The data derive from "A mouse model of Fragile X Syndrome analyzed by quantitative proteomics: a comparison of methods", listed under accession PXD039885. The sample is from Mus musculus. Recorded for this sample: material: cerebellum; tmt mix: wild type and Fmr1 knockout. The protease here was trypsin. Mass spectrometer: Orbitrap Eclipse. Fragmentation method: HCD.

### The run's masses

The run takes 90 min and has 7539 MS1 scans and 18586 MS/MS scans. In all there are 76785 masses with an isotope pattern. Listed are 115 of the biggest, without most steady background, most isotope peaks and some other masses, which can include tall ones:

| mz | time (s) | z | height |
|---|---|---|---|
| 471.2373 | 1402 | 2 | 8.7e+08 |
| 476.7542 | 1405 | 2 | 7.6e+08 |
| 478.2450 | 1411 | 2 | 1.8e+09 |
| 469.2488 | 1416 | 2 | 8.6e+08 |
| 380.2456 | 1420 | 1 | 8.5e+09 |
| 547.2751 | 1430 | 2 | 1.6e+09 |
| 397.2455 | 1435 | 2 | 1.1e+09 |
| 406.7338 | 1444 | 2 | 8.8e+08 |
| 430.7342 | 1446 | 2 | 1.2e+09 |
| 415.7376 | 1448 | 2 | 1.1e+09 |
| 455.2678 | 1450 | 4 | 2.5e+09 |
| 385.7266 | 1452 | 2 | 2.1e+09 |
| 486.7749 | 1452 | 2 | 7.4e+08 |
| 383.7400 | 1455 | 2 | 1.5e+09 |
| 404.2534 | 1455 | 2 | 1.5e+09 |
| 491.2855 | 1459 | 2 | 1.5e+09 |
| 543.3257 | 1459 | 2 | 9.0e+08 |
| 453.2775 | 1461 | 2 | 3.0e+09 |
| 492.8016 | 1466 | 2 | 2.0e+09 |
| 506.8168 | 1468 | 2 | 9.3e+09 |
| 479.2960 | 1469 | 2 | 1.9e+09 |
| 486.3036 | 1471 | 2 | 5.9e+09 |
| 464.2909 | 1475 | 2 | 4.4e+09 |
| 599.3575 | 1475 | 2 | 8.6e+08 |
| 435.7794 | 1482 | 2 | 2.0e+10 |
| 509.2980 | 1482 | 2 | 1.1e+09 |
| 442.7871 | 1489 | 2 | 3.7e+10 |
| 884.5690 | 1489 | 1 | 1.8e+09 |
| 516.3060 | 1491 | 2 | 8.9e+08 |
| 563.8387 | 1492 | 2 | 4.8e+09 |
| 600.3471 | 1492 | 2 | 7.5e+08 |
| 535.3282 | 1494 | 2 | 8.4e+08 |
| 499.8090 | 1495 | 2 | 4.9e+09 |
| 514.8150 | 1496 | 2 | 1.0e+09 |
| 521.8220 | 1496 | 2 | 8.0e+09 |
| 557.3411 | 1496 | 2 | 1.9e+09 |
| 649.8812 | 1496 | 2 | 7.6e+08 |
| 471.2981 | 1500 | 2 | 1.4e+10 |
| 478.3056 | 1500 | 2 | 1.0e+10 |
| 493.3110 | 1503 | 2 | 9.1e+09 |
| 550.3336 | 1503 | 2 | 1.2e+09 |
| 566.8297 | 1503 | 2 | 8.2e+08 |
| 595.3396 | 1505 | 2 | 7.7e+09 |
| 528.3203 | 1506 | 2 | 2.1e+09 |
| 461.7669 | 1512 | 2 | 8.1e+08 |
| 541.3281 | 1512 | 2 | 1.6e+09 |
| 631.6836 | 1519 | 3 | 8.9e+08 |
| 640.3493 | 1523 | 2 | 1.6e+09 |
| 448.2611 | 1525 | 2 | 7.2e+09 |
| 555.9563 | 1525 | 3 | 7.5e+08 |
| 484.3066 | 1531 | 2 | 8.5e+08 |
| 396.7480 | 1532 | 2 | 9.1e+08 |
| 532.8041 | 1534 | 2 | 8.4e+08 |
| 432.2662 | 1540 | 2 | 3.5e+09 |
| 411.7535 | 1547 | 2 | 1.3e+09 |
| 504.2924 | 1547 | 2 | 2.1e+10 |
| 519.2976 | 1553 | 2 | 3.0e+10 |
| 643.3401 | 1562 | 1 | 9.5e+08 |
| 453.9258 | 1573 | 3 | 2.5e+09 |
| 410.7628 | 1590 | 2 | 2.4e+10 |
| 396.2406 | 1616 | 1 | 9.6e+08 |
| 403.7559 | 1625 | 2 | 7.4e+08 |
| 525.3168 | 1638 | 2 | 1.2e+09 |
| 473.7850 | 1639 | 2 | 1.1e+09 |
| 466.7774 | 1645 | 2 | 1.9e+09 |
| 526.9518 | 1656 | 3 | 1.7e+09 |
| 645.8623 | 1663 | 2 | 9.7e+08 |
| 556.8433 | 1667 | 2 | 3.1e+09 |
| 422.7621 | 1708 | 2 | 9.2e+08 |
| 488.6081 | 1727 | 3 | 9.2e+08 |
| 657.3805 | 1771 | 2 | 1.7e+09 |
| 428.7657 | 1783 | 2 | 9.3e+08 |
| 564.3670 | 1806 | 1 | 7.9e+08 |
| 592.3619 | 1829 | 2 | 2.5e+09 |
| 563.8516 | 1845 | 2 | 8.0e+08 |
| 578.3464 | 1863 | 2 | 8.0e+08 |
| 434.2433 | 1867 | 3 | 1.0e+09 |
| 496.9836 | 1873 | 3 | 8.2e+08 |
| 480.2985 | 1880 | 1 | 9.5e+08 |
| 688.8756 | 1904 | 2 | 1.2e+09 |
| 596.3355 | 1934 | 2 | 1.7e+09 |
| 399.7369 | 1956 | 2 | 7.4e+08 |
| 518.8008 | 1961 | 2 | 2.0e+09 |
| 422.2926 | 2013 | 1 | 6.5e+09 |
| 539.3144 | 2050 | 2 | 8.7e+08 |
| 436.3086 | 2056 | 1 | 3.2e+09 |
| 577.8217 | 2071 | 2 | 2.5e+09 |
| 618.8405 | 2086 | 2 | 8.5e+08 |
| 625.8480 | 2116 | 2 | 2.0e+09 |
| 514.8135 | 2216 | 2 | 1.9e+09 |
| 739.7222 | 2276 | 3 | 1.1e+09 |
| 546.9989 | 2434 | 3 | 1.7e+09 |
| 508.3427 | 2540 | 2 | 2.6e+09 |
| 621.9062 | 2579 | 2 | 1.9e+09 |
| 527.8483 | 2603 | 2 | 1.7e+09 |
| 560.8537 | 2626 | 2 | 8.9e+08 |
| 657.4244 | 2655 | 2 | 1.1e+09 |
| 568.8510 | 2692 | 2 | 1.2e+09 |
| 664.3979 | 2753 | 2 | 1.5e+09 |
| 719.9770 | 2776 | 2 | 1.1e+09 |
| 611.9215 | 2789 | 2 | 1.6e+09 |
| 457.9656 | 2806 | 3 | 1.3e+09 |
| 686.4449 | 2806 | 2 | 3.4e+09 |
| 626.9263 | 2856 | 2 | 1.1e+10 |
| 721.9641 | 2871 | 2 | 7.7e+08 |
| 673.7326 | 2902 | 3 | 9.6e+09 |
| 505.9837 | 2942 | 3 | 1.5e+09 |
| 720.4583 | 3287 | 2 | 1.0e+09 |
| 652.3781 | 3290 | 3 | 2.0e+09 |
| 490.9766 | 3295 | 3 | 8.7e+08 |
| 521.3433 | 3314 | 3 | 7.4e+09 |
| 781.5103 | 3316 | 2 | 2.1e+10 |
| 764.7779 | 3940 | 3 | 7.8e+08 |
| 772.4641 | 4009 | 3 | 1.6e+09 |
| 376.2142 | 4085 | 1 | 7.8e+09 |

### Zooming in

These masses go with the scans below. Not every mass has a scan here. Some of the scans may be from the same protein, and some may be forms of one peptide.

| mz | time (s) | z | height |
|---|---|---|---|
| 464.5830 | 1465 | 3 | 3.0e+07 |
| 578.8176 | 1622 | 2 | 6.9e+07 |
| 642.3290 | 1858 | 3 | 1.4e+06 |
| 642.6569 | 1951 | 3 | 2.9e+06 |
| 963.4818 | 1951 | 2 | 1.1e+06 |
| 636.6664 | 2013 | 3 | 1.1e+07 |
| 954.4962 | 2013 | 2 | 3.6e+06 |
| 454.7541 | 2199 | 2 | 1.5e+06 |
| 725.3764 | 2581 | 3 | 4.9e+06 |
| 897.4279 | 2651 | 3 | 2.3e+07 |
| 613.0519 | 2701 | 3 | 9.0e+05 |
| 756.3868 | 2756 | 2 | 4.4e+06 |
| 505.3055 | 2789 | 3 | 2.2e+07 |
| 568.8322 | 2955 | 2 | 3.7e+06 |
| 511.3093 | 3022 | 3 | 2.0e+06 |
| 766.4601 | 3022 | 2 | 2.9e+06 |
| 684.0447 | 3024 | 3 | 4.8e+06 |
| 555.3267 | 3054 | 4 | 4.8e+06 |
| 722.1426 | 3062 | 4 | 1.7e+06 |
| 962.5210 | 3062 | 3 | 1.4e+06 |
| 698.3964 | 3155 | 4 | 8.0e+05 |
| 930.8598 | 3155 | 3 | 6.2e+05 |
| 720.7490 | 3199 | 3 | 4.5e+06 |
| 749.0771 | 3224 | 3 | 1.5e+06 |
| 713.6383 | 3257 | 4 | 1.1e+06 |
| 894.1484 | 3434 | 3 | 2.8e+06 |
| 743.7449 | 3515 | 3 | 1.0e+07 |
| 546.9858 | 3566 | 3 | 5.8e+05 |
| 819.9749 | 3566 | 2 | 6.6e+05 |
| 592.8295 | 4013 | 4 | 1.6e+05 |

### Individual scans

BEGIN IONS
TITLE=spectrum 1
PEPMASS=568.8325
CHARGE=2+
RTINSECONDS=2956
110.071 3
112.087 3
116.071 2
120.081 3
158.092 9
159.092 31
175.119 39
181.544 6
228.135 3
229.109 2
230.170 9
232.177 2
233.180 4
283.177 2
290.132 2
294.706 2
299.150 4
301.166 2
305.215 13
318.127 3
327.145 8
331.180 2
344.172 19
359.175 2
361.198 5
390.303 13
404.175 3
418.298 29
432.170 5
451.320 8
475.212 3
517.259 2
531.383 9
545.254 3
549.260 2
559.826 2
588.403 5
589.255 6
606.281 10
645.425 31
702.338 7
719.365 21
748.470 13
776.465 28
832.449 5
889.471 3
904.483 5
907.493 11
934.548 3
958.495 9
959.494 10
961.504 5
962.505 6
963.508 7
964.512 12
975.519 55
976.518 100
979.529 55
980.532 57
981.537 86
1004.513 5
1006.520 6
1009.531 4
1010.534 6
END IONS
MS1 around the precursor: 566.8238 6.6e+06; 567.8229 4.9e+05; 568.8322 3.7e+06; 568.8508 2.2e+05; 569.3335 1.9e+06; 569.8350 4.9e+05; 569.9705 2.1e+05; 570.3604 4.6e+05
Call: [TMTpro]-IIGGMWR
Confidence: 99%
Runners-up: -
From: SWI/SNF-related matrix-associated actin-dependent regulator of chromatin subfamily E member 1 (Smarce1, O54941)
Marked peaks: y1 175.119, y2 361.198, y4 549.260, y5 606.281, y6 719.365, b1 418.298, b2 531.383, b3 588.403, b4 645.425, b5 776.465, y1-NH3 158.092, y2-NH3 344.172, y3-NH3 475.212, y5-NH3 589.255, y6-NH3 702.338, a1 390.303, a5 748.470, precursor-H2O^2 559.826, IGG internal 228.135, IGGM internal 359.175, GGMW internal 432.170, immonium R-NH3 112.087, immonium W 159.092, whole tag 305.215

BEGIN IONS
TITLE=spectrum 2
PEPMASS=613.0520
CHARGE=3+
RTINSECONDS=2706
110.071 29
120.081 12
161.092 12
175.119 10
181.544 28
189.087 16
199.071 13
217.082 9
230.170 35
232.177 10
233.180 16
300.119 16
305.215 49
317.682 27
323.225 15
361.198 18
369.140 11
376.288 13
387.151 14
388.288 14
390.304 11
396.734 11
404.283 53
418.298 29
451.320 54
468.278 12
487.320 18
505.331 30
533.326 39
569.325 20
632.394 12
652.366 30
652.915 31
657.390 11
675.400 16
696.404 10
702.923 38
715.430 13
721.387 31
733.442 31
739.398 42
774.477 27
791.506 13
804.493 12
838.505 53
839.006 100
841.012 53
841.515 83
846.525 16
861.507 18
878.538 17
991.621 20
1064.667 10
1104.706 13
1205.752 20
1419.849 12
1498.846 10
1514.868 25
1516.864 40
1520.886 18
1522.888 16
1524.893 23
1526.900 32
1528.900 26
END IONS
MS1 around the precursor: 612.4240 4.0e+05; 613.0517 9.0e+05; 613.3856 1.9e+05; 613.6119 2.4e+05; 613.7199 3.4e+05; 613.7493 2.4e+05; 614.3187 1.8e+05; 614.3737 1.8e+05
Call: [TMTpro]-LDVTILSPSRK[TMTpro]
Confidence: 99%
Runners-up: -
From: Filamin-B (Flnb, Q80X90)
Marked peaks: y1 451.320, y4 791.506, y5 878.538, y6 991.621, y7 1104.706, y8 1205.752, y9^2 652.915, y10 1419.849, b1 418.298, b2 533.326, b3 632.394, b4 733.442, b5 846.525, y4-NH3 774.477, y5-NH3 861.507, b4-H2O 715.430, a1 390.304, a2 505.331, whole tag 305.215

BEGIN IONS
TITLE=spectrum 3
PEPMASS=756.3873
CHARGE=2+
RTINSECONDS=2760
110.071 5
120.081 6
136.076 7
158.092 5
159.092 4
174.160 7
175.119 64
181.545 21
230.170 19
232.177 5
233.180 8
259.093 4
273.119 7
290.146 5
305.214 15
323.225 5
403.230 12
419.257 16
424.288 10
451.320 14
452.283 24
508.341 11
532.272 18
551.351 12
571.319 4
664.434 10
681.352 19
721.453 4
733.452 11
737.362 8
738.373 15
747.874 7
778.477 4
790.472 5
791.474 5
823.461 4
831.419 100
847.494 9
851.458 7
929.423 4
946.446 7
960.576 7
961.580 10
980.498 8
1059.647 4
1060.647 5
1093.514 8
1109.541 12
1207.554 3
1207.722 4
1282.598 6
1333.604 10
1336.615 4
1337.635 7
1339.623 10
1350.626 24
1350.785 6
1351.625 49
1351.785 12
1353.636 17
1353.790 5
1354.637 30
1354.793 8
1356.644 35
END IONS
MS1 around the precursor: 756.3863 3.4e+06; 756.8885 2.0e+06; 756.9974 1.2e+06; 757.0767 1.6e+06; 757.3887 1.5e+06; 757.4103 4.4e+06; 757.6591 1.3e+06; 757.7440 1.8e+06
Call: [TMTpro]-NFDGLEEIDR
Confidence: 99%
Runners-up: -
From: Nuclear receptor coactivator 2 (Ncoa2, Q61026)
Marked peaks: y1 175.119, y2 290.146, y3 403.230, y4 532.272, y7 831.419, y8 946.446, y9 1093.514, b1 419.257, b3 681.352, b4 738.373, b5 851.458, b6 980.498, b7 1109.541, y1-NH3 158.092, y2-NH3 273.119, y8-NH3 929.423, a5 823.461, precursor-NH3^2 747.874, EE internal 259.093, immonium F 120.081, whole tag 305.214

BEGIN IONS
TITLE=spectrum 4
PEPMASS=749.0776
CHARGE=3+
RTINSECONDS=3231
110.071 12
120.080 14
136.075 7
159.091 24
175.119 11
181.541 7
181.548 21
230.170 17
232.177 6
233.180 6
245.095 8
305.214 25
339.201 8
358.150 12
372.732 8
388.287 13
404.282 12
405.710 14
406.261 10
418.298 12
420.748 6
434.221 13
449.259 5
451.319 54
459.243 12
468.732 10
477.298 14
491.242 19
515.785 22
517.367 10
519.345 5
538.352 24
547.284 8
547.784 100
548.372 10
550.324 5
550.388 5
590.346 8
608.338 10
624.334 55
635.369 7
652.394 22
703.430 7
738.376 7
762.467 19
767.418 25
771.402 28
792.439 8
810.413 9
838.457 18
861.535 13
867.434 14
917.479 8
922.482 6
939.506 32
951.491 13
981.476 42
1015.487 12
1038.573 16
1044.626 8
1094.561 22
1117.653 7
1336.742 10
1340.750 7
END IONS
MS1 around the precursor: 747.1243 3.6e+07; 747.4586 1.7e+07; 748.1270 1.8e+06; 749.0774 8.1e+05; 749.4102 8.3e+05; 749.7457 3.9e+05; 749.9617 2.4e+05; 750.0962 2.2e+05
Call: [TMTpro]-TAM[Oxidation]WGNLLVTADNSK[TMTpro]
Confidence: 99%
Runners-up: -
From: Sodium-driven chloride bicarbonate exchanger (Slc4a10, Q5DTL9)
Marked peaks: y1 451.319, y2 538.352, y3 652.394, y4 767.418, y5 838.457, y6 939.506, y7 1038.573, b1 406.261, b2 477.298, b3 624.334, b4 810.413, b5 867.434, b6 981.476, b7 1094.561, y3-NH3 635.369, y6-NH3 922.482, b6-CH4SO 917.479, WGN internal 358.150, immonium W 159.091, whole tag 305.214

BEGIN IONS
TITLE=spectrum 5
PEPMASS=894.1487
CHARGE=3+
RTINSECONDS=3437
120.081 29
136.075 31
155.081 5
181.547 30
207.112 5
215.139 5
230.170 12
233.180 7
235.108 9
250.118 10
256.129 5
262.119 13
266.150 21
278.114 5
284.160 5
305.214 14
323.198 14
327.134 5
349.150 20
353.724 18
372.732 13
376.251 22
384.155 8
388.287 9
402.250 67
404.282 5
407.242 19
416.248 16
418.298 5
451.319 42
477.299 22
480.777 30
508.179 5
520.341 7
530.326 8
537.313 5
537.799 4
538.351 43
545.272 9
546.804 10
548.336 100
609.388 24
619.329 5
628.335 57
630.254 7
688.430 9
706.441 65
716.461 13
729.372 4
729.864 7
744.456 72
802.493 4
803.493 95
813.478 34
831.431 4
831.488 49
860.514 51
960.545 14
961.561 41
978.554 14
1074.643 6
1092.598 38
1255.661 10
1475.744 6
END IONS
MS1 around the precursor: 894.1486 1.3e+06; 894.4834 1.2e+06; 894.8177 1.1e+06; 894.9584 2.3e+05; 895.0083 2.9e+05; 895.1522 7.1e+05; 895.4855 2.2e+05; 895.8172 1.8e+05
Call: [TMTpro]-ATAPVSFNYYGMITGPPASK[TMTpro]
Confidence: 99%
Runners-up: -
From: BRO1 domain-containing protein BROX (Brox, Q8K2Q7)
Marked peaks: y1 451.319, y2 538.351, y3 609.388, y4 706.441, y4^2 353.724, y5 803.493, y5^2 402.250, y6 860.514, y7 961.561, y8 1074.643, b1 376.251, b2 477.299, b3 548.336, b5 744.456, b6 831.488, b7 978.554, b8 1092.598, b9 1255.661, b11 1475.744, y4-H2O 688.430, b3-H2O 530.326, b6-H2O 813.478, b7-H2O 960.545, a3 520.341, a5 716.461, GP internal 155.081, SF-CO internal 207.112, IT internal 215.139, SF internal 235.108, NY-CO internal 250.118, TGP internal 256.129, FN internal 262.119, PPA internal 266.150, NY internal 278.114, PVS internal 284.160, YY internal 327.134, SFN internal 349.150, YYG internal 384.155, PVSFN internal 545.272, immonium F 120.081, immonium Y 136.075, whole tag 305.214

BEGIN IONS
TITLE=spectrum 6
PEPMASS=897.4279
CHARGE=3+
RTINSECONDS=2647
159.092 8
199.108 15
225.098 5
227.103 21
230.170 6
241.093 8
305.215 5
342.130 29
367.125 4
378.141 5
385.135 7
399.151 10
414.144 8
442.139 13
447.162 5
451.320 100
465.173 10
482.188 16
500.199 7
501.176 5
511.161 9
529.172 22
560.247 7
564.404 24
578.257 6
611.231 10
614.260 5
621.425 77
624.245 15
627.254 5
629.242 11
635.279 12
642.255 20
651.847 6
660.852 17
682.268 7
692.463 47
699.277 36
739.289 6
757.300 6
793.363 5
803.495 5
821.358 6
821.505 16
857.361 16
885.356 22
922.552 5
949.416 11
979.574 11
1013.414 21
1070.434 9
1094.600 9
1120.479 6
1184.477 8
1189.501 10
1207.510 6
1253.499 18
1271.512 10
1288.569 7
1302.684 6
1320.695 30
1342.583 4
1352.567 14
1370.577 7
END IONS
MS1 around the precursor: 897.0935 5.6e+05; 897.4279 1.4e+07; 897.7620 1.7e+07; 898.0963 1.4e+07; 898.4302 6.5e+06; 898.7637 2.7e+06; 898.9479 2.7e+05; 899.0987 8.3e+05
Call: [Acetyl]-M[Oxidation]DHSLGWQGNSVPEDGTEAGIK[TMTpro]
Confidence: 99%
Runners-up: -
From: Septin-4 (Septin4, P28661)
Marked peaks: y1 451.320, y2 564.404, y3 621.425, y4 692.463, y5 821.505, y6 922.552, y7 979.574, y8 1094.600, y10 1320.695, y10^2 660.852, b3 442.139, b4 529.172, b5 642.255, b6 699.277, b7 885.356, b8 1013.414, b9 1070.434, b10 1184.477, b11 1271.512, b12 1370.577, b21^2 1120.479, y5-H2O 803.495, y10-H2O 1302.684, y10-H2O^2 651.847, b3-CH4SO 378.141, b4-CH4SO 465.173, b4-H2O 511.161, b5-CH4SO 578.257, b5-H2O 624.245, b6-CH4SO 635.279, b7-CH4SO 821.358, b8-CH4SO 949.416, b11-CH4SO 1207.510, b11-H2O 1253.499, b11-H2O^2 627.254, b12-H2O 1352.567, a3 414.144, a4 501.176, a5 614.260, a7 857.361, a12 1342.583, PE-CO internal 199.108, HS internal 225.098, PE internal 227.103, PED internal 342.130, PEDG internal 399.151, PEDGT internal 500.199, PEDGTE internal 629.242, immonium W 159.092, whole tag 305.215

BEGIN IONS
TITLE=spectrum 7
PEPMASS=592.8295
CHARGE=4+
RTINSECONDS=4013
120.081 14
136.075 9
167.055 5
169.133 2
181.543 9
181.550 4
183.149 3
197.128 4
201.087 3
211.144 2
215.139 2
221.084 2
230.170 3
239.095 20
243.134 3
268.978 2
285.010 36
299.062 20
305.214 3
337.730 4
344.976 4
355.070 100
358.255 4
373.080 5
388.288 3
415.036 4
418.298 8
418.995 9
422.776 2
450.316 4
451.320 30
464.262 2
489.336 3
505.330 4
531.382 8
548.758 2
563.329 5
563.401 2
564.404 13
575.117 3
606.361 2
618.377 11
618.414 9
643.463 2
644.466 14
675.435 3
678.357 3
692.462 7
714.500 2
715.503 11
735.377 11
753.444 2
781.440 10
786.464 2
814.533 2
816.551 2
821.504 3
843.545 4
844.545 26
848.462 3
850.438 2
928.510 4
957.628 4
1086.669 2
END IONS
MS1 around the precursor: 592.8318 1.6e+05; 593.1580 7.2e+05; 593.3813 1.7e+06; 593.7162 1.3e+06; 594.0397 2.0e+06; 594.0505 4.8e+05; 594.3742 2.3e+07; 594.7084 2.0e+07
Call: no peptide assigned

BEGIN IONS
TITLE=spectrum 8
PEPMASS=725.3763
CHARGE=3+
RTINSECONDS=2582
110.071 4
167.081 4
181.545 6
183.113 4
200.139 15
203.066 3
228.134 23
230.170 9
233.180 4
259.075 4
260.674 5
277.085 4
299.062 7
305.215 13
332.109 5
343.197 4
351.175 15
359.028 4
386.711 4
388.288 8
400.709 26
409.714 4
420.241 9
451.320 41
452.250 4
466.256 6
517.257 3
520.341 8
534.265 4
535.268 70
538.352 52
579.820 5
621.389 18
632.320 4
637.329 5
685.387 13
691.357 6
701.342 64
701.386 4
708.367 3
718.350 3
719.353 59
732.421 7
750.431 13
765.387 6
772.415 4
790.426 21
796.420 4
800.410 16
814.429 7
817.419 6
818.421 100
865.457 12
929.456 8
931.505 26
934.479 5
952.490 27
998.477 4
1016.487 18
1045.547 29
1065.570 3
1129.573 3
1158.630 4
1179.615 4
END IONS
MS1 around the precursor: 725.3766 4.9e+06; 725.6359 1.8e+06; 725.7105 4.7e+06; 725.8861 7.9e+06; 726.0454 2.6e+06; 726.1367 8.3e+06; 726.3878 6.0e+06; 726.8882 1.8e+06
Call: [TMTpro]-DDPSVINISDEM[Oxidation]SK[TMTpro]
Confidence: 99%
Runners-up: -
From: Sodium-driven chloride bicarbonate exchanger (Slc4a10, Q5DTL9)
Marked peaks: y1 451.320, y2 538.352, y3 685.387, y3^2 343.197, y4 814.429, y5 929.456, y6 1016.487, y7 1129.573, b1 420.241, b2 535.268, b3 632.320, b4 719.353, b5 818.421, b6 931.505, b7 1045.547, b8 1158.630, y2-H2O 520.341, y2-H2O^2 260.674, y3-CH4SO 621.389, y4-CH4SO 750.431, y4-H2O 796.420, y5-CH4SO 865.457, y6-CH4SO 952.490, y6-H2O 998.477, y7-CH4SO 1065.570, y8-CH4SO 1179.615, b2-H2O 517.257, b4-H2O 701.342, b5-H2O 800.410, a4 691.357, a5 790.426, IN-CO internal 200.139, SD internal 203.066, IN internal 228.134, EM[Oxidation]-H2O internal 259.075, EM[Oxidation] internal 277.085, SDE internal 332.109, whole tag 305.215

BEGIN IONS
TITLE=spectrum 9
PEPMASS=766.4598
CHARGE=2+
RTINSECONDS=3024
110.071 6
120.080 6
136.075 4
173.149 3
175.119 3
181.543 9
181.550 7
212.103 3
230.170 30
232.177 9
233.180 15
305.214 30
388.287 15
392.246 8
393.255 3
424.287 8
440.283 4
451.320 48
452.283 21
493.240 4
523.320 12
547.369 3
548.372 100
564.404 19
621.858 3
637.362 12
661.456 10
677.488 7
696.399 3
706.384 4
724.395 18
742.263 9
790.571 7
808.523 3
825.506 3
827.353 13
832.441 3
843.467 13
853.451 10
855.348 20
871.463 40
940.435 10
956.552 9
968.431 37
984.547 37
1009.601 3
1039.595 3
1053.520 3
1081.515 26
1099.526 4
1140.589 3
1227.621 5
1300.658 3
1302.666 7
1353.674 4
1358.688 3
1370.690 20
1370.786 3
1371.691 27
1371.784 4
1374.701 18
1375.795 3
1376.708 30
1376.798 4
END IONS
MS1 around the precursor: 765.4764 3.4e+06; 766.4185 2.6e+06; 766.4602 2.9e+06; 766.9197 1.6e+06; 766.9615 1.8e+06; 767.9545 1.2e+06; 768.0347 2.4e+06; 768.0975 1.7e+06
Call: [TMTpro]-FANSFIPK[TMTpro]
Confidence: 99%
Runners-up: -
From: Vacuolar protein sorting-associated protein 53 homolog (Vps53, Q8CCB4)
Marked peaks: y1 451.320, y2 548.372, y3 661.456, y4 808.523, y6 1009.601, b1 452.283, b2 523.320, b3 637.362, b4 724.395, b5 871.463, b6 984.547, b4-H2O 706.384, b5-H2O 853.451, a1 424.287, a4 696.399, a5 843.467, a6 956.552, immonium F 120.080, whole tag 305.214

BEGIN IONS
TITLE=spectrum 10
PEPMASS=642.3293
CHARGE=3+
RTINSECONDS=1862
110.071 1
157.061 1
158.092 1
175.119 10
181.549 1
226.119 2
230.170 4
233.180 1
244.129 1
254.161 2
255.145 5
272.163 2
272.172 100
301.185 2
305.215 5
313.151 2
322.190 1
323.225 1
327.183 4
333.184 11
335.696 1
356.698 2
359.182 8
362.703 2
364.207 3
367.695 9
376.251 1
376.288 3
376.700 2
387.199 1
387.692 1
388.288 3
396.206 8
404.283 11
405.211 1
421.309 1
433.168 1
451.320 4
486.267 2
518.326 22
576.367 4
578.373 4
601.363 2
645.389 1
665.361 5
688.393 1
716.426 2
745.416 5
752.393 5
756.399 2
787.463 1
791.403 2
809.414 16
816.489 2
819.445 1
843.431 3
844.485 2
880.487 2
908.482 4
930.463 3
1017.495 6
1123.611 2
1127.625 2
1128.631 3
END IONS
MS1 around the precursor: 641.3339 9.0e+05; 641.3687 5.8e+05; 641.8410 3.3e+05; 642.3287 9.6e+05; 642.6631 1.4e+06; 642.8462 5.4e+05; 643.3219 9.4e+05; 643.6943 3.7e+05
Call: [TMTpro]-VNM[Oxidation]SGVSSSNGVVDPR
Confidence: 99%
Runners-up: -
From: Ubiquitin-conjugating enzyme E2 variant 1 (Ube2v1, Q9CZY3)
Marked peaks: y1 175.119, y2 272.172, y3 387.199, y4 486.267, y7 756.399, y8 843.431, y9 930.463, y10 1017.495, b1 404.283, b2 518.326, b3 665.361, b4 752.393, b5 809.414, b6 908.482, y1-NH3 158.092, y2-H2O 254.161, y2-NH3 255.145, b3-CH4SO 601.363, b4-CH4SO 688.393, b5-CH4SO 745.416, b5-H2O 791.403, b6-CH4SO 844.485, a1 376.288, a6 880.487, SGV-H2O internal 226.119, SGV internal 244.129, whole tag 305.215

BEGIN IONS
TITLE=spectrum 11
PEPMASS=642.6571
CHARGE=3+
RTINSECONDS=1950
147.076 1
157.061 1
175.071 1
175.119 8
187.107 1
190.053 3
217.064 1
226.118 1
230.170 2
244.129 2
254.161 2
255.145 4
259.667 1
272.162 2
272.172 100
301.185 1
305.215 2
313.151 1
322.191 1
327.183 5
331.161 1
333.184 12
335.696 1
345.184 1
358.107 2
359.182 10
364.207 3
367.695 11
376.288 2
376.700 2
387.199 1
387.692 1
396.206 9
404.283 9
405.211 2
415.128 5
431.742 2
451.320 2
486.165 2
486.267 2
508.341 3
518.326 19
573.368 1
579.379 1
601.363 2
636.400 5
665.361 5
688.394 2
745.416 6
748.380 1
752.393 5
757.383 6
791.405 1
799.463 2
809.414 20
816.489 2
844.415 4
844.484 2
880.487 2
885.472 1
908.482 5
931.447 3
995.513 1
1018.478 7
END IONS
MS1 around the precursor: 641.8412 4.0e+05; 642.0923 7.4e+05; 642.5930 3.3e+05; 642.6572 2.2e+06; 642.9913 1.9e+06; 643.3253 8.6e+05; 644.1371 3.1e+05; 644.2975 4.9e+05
Compared with scan 10, this peptide measures about 0.98 Da heavier. Recurring here: that scan's b3, b4, b5, b6, y1, y2, y3 and y4. Shifted by that mass: scan 10's y7 to 757.383, y8 to 844.415, y9 to 931.447, y10 to 1018.478.
Call: [TMTpro]-VNM[Oxidation]SGVSSSN[Deamidated]GVVDPR
Confidence: 95%
Runners-up: -
From: Ubiquitin-conjugating enzyme E2 variant 1 (Ube2v1, Q9CZY3)
Marked peaks: y1 175.119, y2 272.172, y3 387.199, y4 486.267, y7 757.383, y8 844.415, y9 931.447, y10 1018.478, b1 404.283, b2 518.326, b3 665.361, b4 752.393, b5 809.414, b6 908.482, b7 995.513, y2-H2O 254.161, y2-NH3 255.145, b3-CH4SO 601.363, b4-CH4SO 688.394, b5-CH4SO 745.416, b5-H2O 791.405, b6-CH4SO 844.484, a1 376.288, a6 880.487, SS-CO internal 147.076, SS-H2O internal 157.061, SS internal 175.071, VS internal 187.107, SGV-H2O internal 226.118, SGV internal 244.129, SGVS internal 331.161, whole tag 305.215

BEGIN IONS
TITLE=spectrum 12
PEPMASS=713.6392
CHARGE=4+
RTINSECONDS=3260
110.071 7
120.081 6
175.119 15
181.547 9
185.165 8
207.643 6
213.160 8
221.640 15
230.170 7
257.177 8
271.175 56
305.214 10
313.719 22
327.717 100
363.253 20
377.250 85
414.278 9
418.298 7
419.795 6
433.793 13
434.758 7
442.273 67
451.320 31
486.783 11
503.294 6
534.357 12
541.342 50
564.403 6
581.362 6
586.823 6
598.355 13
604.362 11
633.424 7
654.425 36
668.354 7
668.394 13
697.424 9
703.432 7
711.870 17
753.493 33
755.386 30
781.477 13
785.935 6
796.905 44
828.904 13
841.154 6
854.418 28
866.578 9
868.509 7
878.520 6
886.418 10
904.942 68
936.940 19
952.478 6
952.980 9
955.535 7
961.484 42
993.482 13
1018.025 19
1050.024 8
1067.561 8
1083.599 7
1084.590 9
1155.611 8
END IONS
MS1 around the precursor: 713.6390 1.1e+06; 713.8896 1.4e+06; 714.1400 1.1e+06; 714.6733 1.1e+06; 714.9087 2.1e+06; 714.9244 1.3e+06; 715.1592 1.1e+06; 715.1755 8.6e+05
Call: [TMTpro]-HVLVILTDM[Oxidation]SSYAEALREVSAAR
Confidence: 99%
Runners-up: -
From: V-type proton ATPase subunit B, brain isoform (Atp6v1b2, P62814) (or a close relative)
Marked peaks: y1 175.119, y5 503.294, y9^2 486.783, y11^2 586.823, y12^2 668.354, y13^2 711.870, y14^2 755.386, y15^2 828.904, y16^2 886.418, y17^2 936.940, y18^2 993.482, y19^2 1050.024, b1 442.273, b1^2 221.640, b2 541.342, b2^2 271.175, b3 654.425, b3^2 327.717, b4 753.493, b4^2 377.250, b5 866.578, b5^2 433.793, y9-NH3 955.535, y10-H2O 1083.599, y11-NH3 1155.611, y15-CH4SO^2 796.905, y16-CH4SO^2 854.418, y17-CH4SO^2 904.942, y18-CH4SO^2 961.484, y19-CH4SO^2 1018.025, a1 414.278, VL-CO internal 185.165, VL internal 213.160, immonium H 110.071, whole tag 305.214

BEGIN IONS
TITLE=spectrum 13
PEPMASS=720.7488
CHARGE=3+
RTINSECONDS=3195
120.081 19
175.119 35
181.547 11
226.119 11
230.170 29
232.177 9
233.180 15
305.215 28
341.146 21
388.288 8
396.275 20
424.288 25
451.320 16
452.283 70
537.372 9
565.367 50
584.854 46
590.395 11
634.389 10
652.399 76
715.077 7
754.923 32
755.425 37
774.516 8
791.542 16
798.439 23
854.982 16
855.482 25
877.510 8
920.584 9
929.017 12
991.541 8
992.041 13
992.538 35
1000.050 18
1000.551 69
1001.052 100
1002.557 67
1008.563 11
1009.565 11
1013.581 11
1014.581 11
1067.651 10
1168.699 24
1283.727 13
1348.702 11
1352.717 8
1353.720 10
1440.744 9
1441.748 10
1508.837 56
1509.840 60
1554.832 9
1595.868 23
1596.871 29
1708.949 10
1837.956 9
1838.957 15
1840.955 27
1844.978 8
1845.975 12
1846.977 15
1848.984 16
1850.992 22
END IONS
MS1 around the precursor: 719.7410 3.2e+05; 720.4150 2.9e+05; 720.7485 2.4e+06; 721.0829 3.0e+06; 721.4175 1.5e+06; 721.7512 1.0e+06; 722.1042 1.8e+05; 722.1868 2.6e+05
Call: [TMTpro]-FLSPQDTFEALK[TMTpro]R
Confidence: 99%
Runners-up: -
From: RNA-binding protein 12 (Rbm12, Q8R4X3)
Marked peaks: y1 175.119, y4 791.542, y4^2 396.275, y5 920.584, y6 1067.651, y7 1168.699, y7^2 584.854, y8 1283.727, y10 1508.837, y10^2 754.923, y11 1595.868, y11^2 798.439, y12 1708.949, y12^2 854.982, b1 452.283, b2 565.367, b3 652.399, b5 877.510, b6 992.538, b10 1440.744, y2-NH3 590.395, y4-NH3 774.516, b3-H2O 634.389, a1 424.288, a2 537.372, precursor-NH3^3 715.077, PQ internal 226.119, PQD internal 341.146, immonium F 120.081, whole tag 305.215, y10^2 isotope 755.425, y12^2 isotope 855.482, b10 isotope 1441.748, y10 isotope 1509.840, y11 isotope 1596.871

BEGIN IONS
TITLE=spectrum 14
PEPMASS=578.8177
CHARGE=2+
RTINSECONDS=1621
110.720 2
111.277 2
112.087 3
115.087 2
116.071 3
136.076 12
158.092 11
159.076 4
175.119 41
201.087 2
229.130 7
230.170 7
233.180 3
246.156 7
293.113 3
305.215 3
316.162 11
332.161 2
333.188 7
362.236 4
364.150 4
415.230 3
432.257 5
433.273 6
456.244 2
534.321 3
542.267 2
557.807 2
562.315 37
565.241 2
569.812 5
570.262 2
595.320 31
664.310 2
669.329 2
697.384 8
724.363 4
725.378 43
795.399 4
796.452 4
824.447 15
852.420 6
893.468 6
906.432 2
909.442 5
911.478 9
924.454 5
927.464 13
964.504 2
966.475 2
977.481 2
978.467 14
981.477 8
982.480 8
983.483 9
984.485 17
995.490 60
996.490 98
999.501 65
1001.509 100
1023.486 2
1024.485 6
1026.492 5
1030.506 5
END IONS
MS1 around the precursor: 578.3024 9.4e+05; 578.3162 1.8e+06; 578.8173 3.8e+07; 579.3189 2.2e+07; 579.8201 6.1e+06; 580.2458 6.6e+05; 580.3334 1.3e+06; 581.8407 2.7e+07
Call: [TMTpro]-GAEYVSAR
Confidence: 99%
Runners-up: -
From: Splicing factor 3B subunit 1 (Sf3b1, Q99NB9)
Marked peaks: y1 175.119, y2 246.156, y3 333.188, y4 432.257, y5 595.320, y6 724.363, y7 795.399, b1 362.236, b2 433.273, b3 562.315, b4 725.378, b5 824.447, b6 911.478, y1-NH3 158.092, y2-NH3 229.130, y3-NH3 316.162, y4-NH3 415.230, b6-H2O 893.468, b7-H2O 964.504, a3 534.321, a4 697.384, a5 796.452, precursor-H2O^2 569.812, AEY internal 364.150, immonium R-NH3 112.087, immonium Y 136.076, whole tag 305.215

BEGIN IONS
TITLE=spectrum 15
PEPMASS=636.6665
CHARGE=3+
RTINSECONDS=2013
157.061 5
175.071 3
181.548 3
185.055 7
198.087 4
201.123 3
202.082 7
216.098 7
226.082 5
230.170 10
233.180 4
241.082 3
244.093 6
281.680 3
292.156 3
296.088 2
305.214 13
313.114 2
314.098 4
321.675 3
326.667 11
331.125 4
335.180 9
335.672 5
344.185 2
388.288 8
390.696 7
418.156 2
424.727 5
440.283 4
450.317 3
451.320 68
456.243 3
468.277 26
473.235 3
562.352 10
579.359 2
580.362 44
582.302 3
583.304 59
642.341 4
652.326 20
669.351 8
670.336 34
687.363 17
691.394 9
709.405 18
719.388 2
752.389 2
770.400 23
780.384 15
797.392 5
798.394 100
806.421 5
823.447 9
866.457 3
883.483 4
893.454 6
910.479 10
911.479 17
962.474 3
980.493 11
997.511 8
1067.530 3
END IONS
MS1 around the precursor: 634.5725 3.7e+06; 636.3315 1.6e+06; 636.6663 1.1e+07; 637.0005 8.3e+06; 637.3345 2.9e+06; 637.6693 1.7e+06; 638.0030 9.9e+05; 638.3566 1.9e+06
Call: [TMTpro]-YDSQLSSNEEK[TMTpro]
Confidence: 99%
Runners-up: -
From: Zinc transporter ZIP6 (Slc39a6, Q8C145)
Marked peaks: y1 451.320, y2 580.362, y3 709.405, y4 823.447, y5 910.479, y6 997.511, b1 468.277, b2 583.304, b3 670.336, b4 798.394, b5 911.479, y2-H2O 562.352, y2-H2O^2 281.680, y3-H2O 691.394, y4-NH3 806.421, b3-H2O 652.326, b4-H2O 780.384, b6-H2O 980.493, b7-H2O 1067.530, a1 440.283, a3 642.341, a4 770.400, a5 883.483, SS-H2O internal 157.061, SS internal 175.071, SQ-H2O internal 198.087, LS internal 201.123, SN internal 202.082, SQ internal 216.098, NE-H2O internal 226.082, NE internal 244.093, DSQ-H2O internal 313.114, DSQ internal 331.125, SSNE internal 418.156, whole tag 305.214

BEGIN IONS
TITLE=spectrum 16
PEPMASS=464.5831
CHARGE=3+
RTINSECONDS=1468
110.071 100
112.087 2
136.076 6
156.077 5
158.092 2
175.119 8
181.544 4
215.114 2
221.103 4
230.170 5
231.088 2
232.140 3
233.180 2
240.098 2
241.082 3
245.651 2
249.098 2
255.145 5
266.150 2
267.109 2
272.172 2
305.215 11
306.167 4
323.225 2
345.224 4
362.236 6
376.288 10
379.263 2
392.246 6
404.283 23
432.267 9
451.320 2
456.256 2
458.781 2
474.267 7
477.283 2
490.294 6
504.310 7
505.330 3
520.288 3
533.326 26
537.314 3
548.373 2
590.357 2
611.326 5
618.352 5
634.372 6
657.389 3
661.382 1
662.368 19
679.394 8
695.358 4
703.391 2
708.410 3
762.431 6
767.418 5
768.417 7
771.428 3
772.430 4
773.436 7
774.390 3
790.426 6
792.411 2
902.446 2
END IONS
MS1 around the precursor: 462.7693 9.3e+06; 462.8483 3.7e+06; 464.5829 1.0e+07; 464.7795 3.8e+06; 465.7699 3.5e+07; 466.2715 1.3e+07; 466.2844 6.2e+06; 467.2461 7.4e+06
Call: [TMTpro]-GQQYHEIGR
Confidence: 99%
Runners-up: -
From: Sodium-driven chloride bicarbonate exchanger (Slc4a10, Q5DTL9) (or a close relative)
Marked peaks: y1 175.119, y2 232.140, y3 345.224, y4 474.267, y5 611.326, y5^2 306.167, y6 774.390, y7 902.446, b1 362.236, b2 490.294, b3 618.352, y1-NH3 158.092, y2-NH3 215.114, y4-H2O 456.256, a3 590.357, HE-H2O internal 249.098, HE internal 267.109, immonium H 110.071, immonium R-NH3 112.087, immonium Y 136.076, whole tag 305.215

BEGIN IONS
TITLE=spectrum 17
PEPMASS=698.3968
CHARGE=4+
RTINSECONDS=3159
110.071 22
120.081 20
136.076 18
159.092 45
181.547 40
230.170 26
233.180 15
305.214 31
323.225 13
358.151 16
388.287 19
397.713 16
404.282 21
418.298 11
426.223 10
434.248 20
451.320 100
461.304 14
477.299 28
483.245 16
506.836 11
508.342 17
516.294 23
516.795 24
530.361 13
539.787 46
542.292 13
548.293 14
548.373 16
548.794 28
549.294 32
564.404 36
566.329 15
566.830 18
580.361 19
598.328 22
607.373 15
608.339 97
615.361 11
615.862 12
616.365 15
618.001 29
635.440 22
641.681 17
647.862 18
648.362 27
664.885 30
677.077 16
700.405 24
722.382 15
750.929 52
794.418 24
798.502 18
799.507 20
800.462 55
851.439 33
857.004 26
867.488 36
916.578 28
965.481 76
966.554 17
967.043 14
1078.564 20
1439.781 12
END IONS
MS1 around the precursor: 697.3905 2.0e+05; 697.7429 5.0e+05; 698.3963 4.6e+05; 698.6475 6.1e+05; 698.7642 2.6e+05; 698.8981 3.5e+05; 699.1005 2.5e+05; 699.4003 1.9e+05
Call: [TMTpro]-TAMWGNLLVTADNSK[TMTpro]EK[TMTpro]
Confidence: 99%
Runners-up: -
From: Sodium-driven chloride bicarbonate exchanger (Slc4a10, Q5DTL9)
Marked peaks: y1 451.320, y2 580.361, y3^2 506.836, y5^2 607.373, y6^2 664.885, y7^2 700.405, y8^2 750.929, y9^2 800.462, y10^2 857.004, b2 477.299, b3 608.339, b4 794.418, b5 851.439, b6 965.481, b7 1078.564, WGN internal 358.151, immonium W 159.092, whole tag 305.214

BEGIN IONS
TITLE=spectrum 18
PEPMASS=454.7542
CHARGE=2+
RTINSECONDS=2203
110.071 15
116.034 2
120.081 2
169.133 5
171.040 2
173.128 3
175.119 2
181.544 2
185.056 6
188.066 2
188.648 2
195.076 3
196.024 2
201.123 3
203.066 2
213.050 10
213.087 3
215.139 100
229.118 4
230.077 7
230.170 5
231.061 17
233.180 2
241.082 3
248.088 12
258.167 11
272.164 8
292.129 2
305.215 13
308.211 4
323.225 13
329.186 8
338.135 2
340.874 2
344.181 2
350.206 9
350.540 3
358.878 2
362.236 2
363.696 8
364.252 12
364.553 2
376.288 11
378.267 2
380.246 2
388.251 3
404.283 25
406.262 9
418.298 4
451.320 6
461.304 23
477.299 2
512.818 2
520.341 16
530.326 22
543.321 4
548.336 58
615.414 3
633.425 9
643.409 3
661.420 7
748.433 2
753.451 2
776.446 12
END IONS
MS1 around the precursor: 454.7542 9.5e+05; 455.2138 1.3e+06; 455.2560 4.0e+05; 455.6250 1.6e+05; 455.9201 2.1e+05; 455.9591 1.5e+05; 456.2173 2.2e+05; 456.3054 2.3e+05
Call: not identified

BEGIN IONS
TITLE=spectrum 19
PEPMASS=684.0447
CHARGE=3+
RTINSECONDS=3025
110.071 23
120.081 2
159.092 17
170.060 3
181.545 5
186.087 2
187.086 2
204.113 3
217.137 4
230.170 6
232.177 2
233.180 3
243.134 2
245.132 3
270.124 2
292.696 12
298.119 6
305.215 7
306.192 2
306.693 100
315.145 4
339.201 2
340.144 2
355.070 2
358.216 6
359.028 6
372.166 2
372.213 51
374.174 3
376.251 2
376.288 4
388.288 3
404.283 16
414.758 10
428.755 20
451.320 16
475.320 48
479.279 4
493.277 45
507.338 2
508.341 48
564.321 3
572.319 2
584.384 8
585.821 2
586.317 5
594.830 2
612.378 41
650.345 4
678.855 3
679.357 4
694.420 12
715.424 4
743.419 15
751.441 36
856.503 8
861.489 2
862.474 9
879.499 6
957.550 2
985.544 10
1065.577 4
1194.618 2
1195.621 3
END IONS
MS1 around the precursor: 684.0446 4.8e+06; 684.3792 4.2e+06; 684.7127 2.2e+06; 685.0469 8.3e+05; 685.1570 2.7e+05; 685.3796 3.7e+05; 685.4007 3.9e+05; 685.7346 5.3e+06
Call: [TMTpro]-VAHMIEWQGWGK[TMTpro]
Confidence: 99%
Runners-up: -
From: Protein FAM131B (Fam131b, Q3TY60)
Marked peaks: y1 451.320, y2 508.341, y3 694.420, y4 751.441, y5 879.499, y6 1065.577, y7 1194.618, b1 404.283, b2 475.320, b3 612.378, b3^2 306.693, b4 743.419, b4^2 372.213, b5 856.503, b5^2 428.755, b6 985.544, b6^2 493.277, b7^2 586.317, b8^2 650.345, b9^2 678.855, y3-NH3^2 339.201, y5-NH3 862.474, a1 376.288, a3 584.384, a4 715.424, a6 957.550, QG internal 186.087, MI-CO internal 217.137, IE internal 243.134, MI internal 245.132, WQ internal 315.145, AHM internal 340.144, WQG internal 372.166, MIE internal 374.174, immonium H 110.071, immonium W 159.092, whole tag 305.215, b9^2 isotope 679.357, y7 isotope 1195.621

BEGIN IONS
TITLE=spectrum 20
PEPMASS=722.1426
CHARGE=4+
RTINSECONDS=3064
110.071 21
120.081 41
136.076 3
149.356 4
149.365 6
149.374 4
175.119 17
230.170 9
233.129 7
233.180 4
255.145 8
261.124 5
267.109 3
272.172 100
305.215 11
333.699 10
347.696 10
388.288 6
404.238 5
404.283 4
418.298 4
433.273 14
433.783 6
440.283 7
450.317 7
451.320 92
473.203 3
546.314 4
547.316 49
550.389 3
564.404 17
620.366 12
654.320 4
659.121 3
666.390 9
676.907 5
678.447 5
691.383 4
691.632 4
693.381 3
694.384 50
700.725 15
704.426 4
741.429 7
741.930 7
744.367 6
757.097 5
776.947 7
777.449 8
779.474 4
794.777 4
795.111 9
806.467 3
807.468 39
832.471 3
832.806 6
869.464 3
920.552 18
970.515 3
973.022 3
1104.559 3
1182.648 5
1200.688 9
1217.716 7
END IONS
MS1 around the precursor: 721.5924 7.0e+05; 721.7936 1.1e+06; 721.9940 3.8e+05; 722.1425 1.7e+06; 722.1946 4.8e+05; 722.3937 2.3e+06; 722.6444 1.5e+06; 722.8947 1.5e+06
Call: [TMTpro]-QNFLLFDM[Oxidation]TTHPLTNNNIK[TMTpro]
Confidence: 99%
Runners-up: -
From: Golgi phosphoprotein 3 (Golph3, Q9CRA5)
Marked peaks: y1 451.320, y2 564.404, y3 678.447, y8 1217.716, b1 433.273, b2 547.316, b3 694.384, b4 807.468, b5 920.552, b7 1182.648, b16^2 1104.559, y8-NH3 1200.688, a3 666.390, a4 779.474, PLTNNN internal 654.320, immonium H 110.071, immonium F 120.081, whole tag 305.215

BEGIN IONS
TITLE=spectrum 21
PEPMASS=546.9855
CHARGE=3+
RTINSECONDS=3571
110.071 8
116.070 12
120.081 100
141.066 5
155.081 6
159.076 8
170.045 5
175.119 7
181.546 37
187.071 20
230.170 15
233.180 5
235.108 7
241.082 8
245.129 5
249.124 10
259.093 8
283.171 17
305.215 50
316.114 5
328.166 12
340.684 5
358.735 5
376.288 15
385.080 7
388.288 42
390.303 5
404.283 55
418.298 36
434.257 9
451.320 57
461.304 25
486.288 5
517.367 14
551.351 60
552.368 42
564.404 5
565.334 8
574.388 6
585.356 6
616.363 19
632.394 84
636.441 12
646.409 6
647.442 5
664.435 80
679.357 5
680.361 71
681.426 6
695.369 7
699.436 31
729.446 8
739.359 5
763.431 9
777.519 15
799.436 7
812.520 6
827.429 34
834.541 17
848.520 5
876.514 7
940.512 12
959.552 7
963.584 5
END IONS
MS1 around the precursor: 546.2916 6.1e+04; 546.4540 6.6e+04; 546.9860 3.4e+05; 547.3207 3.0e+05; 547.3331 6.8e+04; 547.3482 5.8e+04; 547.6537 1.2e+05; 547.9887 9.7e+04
Call: [TMTpro]-LM[Oxidation]DFLFTK[TMTpro]
Confidence: 99%
Runners-up: -
From: Sodium-driven chloride bicarbonate exchanger (Slc4a10, Q5DTL9)
Marked peaks: y1 451.320, y2 552.368, y3 699.436, y4 812.520, b1 418.298, b2 565.334, b3 680.361, b4 827.429, b5 940.512, y3-H2O 681.426, b3-CH4SO 616.363, b4-CH4SO 763.431, b5-CH4SO 876.514, a1 390.303, a4 799.436, immonium F 120.081, whole tag 305.215

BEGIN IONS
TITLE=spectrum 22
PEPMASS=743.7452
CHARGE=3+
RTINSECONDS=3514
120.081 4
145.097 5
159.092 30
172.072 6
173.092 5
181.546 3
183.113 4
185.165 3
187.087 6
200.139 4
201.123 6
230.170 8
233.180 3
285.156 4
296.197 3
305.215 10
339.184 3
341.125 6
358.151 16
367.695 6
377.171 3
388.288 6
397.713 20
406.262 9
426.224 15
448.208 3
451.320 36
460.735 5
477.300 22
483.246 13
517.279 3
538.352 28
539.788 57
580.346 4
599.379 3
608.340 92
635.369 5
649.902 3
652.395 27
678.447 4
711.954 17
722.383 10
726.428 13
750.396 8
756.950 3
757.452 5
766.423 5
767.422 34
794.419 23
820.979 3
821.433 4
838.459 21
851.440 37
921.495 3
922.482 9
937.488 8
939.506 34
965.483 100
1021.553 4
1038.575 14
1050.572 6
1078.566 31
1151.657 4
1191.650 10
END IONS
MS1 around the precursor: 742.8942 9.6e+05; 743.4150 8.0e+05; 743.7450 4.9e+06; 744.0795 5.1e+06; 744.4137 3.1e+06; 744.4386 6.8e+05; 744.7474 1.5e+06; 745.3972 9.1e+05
Against scan 4, this peptide measures about 16.00 Da lighter. The peaks in common include that scan's b2, y1, y2, y3, y4, y5, y6 and y7. Shifted by that mass: that scan's b3 to 608.340, b4 to 794.419, b5 to 851.440, b6 to 965.483, b7 to 1078.566.
Call: [TMTpro]-TAMWGNLLVTADNSK[TMTpro]
Confidence: 99%
Runners-up: -
From: Sodium-driven chloride bicarbonate exchanger (Slc4a10, Q5DTL9)
Marked peaks: y1 451.320, y2 538.352, y3 652.395, y4 767.422, y5 838.459, y6 939.506, y7 1038.575, y8 1151.657, b1 406.262, b2 477.300, b3 608.340, b4 794.419, b5 851.440, b6 965.483, b7 1078.566, b8 1191.650, y3-NH3 635.369, y4-NH3 750.396, y5-NH3 821.433, y6-H2O 921.495, y6-NH3 922.482, y7-NH3 1021.553, a3 580.346, a4 766.423, a6 937.488, a7 1050.572, TA-CO internal 145.097, GN internal 172.072, TA internal 173.092, VT-H2O internal 183.113, VT internal 201.123, GNL internal 285.156, WGN internal 358.151, immonium W 159.092, whole tag 305.215

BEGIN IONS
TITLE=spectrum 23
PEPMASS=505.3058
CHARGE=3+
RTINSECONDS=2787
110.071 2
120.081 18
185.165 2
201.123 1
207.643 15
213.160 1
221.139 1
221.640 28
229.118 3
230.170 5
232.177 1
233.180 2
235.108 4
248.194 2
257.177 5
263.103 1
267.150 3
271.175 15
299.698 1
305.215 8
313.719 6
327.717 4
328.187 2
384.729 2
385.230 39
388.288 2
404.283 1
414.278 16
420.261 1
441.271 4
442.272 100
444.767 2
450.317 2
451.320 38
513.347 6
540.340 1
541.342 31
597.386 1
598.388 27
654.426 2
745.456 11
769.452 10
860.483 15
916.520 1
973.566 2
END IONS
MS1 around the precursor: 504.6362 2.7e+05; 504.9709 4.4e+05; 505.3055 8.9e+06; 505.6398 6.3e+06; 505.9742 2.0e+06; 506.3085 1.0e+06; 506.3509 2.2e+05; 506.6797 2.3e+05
Call: [TMTpro]-HVIDFFK[TMTpro]
Confidence: 99%
Runners-up: -
From: RNA-binding protein 12 (Rbm12, Q8R4X3)
Marked peaks: y1 451.320, y2 598.388, y2^2 299.698, y3 745.456, y4 860.483, y5 973.566, b1 442.272, b1^2 221.640, b2 541.342, b2^2 271.175, b3 654.426, b3^2 327.717, b4 769.452, b4^2 385.230, b5 916.520, a1 414.278, a2 513.347, VI-CO internal 185.165, ID-CO internal 201.123, VI internal 213.160, ID internal 229.118, DF-CO internal 235.108, DF internal 263.103, VID internal 328.187, immonium H 110.071, immonium F 120.081, whole tag 305.215

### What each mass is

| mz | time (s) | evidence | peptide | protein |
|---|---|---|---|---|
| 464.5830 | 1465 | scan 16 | [TMTpro]-GQQYHEIGR | Slc4a10 (or a close relative) |
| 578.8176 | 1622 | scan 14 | [TMTpro]-GAEYVSAR | Sf3b1 |
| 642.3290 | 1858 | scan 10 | [TMTpro]-VNM[Oxidation]SGVSSSNGVVDPR | Ube2v1 |
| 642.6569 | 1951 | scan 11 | [TMTpro]-VNM[Oxidation]SGVSSSN[Deamidated]GVVDPR | Ube2v1 |
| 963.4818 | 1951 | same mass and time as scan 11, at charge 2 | [TMTpro]-VNM[Oxidation]SGVSSSN[Deamidated]GVVDPR | Ube2v1 |
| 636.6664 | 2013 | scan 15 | [TMTpro]-YDSQLSSNEEK[TMTpro] | Slc39a6 |
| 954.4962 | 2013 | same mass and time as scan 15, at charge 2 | [TMTpro]-YDSQLSSNEEK[TMTpro] | Slc39a6 |
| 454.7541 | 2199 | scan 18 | no label | - |
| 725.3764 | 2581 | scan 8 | [TMTpro]-DDPSVINISDEM[Oxidation]SK[TMTpro] | Slc4a10 |
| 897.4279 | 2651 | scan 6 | [Acetyl]-M[Oxidation]DHSLGWQGNSVPEDGTEAGIK[TMTpro] | Septin4 |
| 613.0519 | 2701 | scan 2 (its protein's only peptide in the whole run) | [TMTpro]-LDVTILSPSRK[TMTpro] | Flnb (rests on one peptide) |
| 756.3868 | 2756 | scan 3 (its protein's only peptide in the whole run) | [TMTpro]-NFDGLEEIDR | Ncoa2 (rests on one peptide) |
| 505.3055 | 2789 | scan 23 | [TMTpro]-HVIDFFK[TMTpro] | Rbm12 |
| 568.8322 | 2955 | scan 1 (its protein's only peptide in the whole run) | [TMTpro]-IIGGMWR | Smarce1 (rests on one peptide) |
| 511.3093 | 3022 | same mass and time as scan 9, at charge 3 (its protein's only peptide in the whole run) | [TMTpro]-FANSFIPK[TMTpro] | Vps53 (rests on one peptide) |
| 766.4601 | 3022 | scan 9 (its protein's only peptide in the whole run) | [TMTpro]-FANSFIPK[TMTpro] | Vps53 (rests on one peptide) |
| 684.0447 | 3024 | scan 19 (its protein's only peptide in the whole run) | [TMTpro]-VAHMIEWQGWGK[TMTpro] | Fam131b (rests on one peptide) |
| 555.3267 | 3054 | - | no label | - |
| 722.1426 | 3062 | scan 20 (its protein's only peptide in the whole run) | [TMTpro]-QNFLLFDM[Oxidation]TTHPLTNNNIK[TMTpro] | Golph3 (rests on one peptide) |
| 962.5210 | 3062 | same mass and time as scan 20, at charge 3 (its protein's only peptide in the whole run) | [TMTpro]-QNFLLFDM[Oxidation]TTHPLTNNNIK[TMTpro] | Golph3 (rests on one peptide) |
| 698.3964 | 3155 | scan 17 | [TMTpro]-TAMWGNLLVTADNSK[TMTpro]EK[TMTpro] | Slc4a10 |
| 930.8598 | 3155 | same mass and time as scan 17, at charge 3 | [TMTpro]-TAMWGNLLVTADNSK[TMTpro]EK[TMTpro] | Slc4a10 |
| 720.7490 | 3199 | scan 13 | [TMTpro]-FLSPQDTFEALK[TMTpro]R | Rbm12 |
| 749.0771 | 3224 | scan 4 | [TMTpro]-TAM[Oxidation]WGNLLVTADNSK[TMTpro] | Slc4a10 |
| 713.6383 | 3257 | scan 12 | [TMTpro]-HVLVILTDM[Oxidation]SSYAEALREVSAAR | Atp6v1b2 (or a close relative) |
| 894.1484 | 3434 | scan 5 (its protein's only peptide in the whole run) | [TMTpro]-ATAPVSFNYYGMITGPPASK[TMTpro] | Brox (rests on one peptide) |
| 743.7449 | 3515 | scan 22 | [TMTpro]-TAMWGNLLVTADNSK[TMTpro] | Slc4a10 |
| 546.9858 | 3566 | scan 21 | [TMTpro]-LM[Oxidation]DFLFTK[TMTpro] | Slc4a10 |
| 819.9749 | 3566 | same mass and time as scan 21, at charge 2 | [TMTpro]-LM[Oxidation]DFLFTK[TMTpro] | Slc4a10 |
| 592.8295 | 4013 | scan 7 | no label | - |

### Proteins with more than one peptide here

- Scans 4, 8, 16, 17, 21 and 22: 5 peptides of Sodium-driven chloride bicarbonate exchanger (Slc4a10, Q5DTL9). These scans cover residues 381-389, 1022-1029 and 1077-1107 of its 1118 residues. 1 of the peptides could also come from a close relative.
- Scans 13 and 23: 2 peptides of RNA-binding protein 12 (Rbm12, Q8R4X3). These scans cover residues 350-362 and 445-451 of its 992 residues.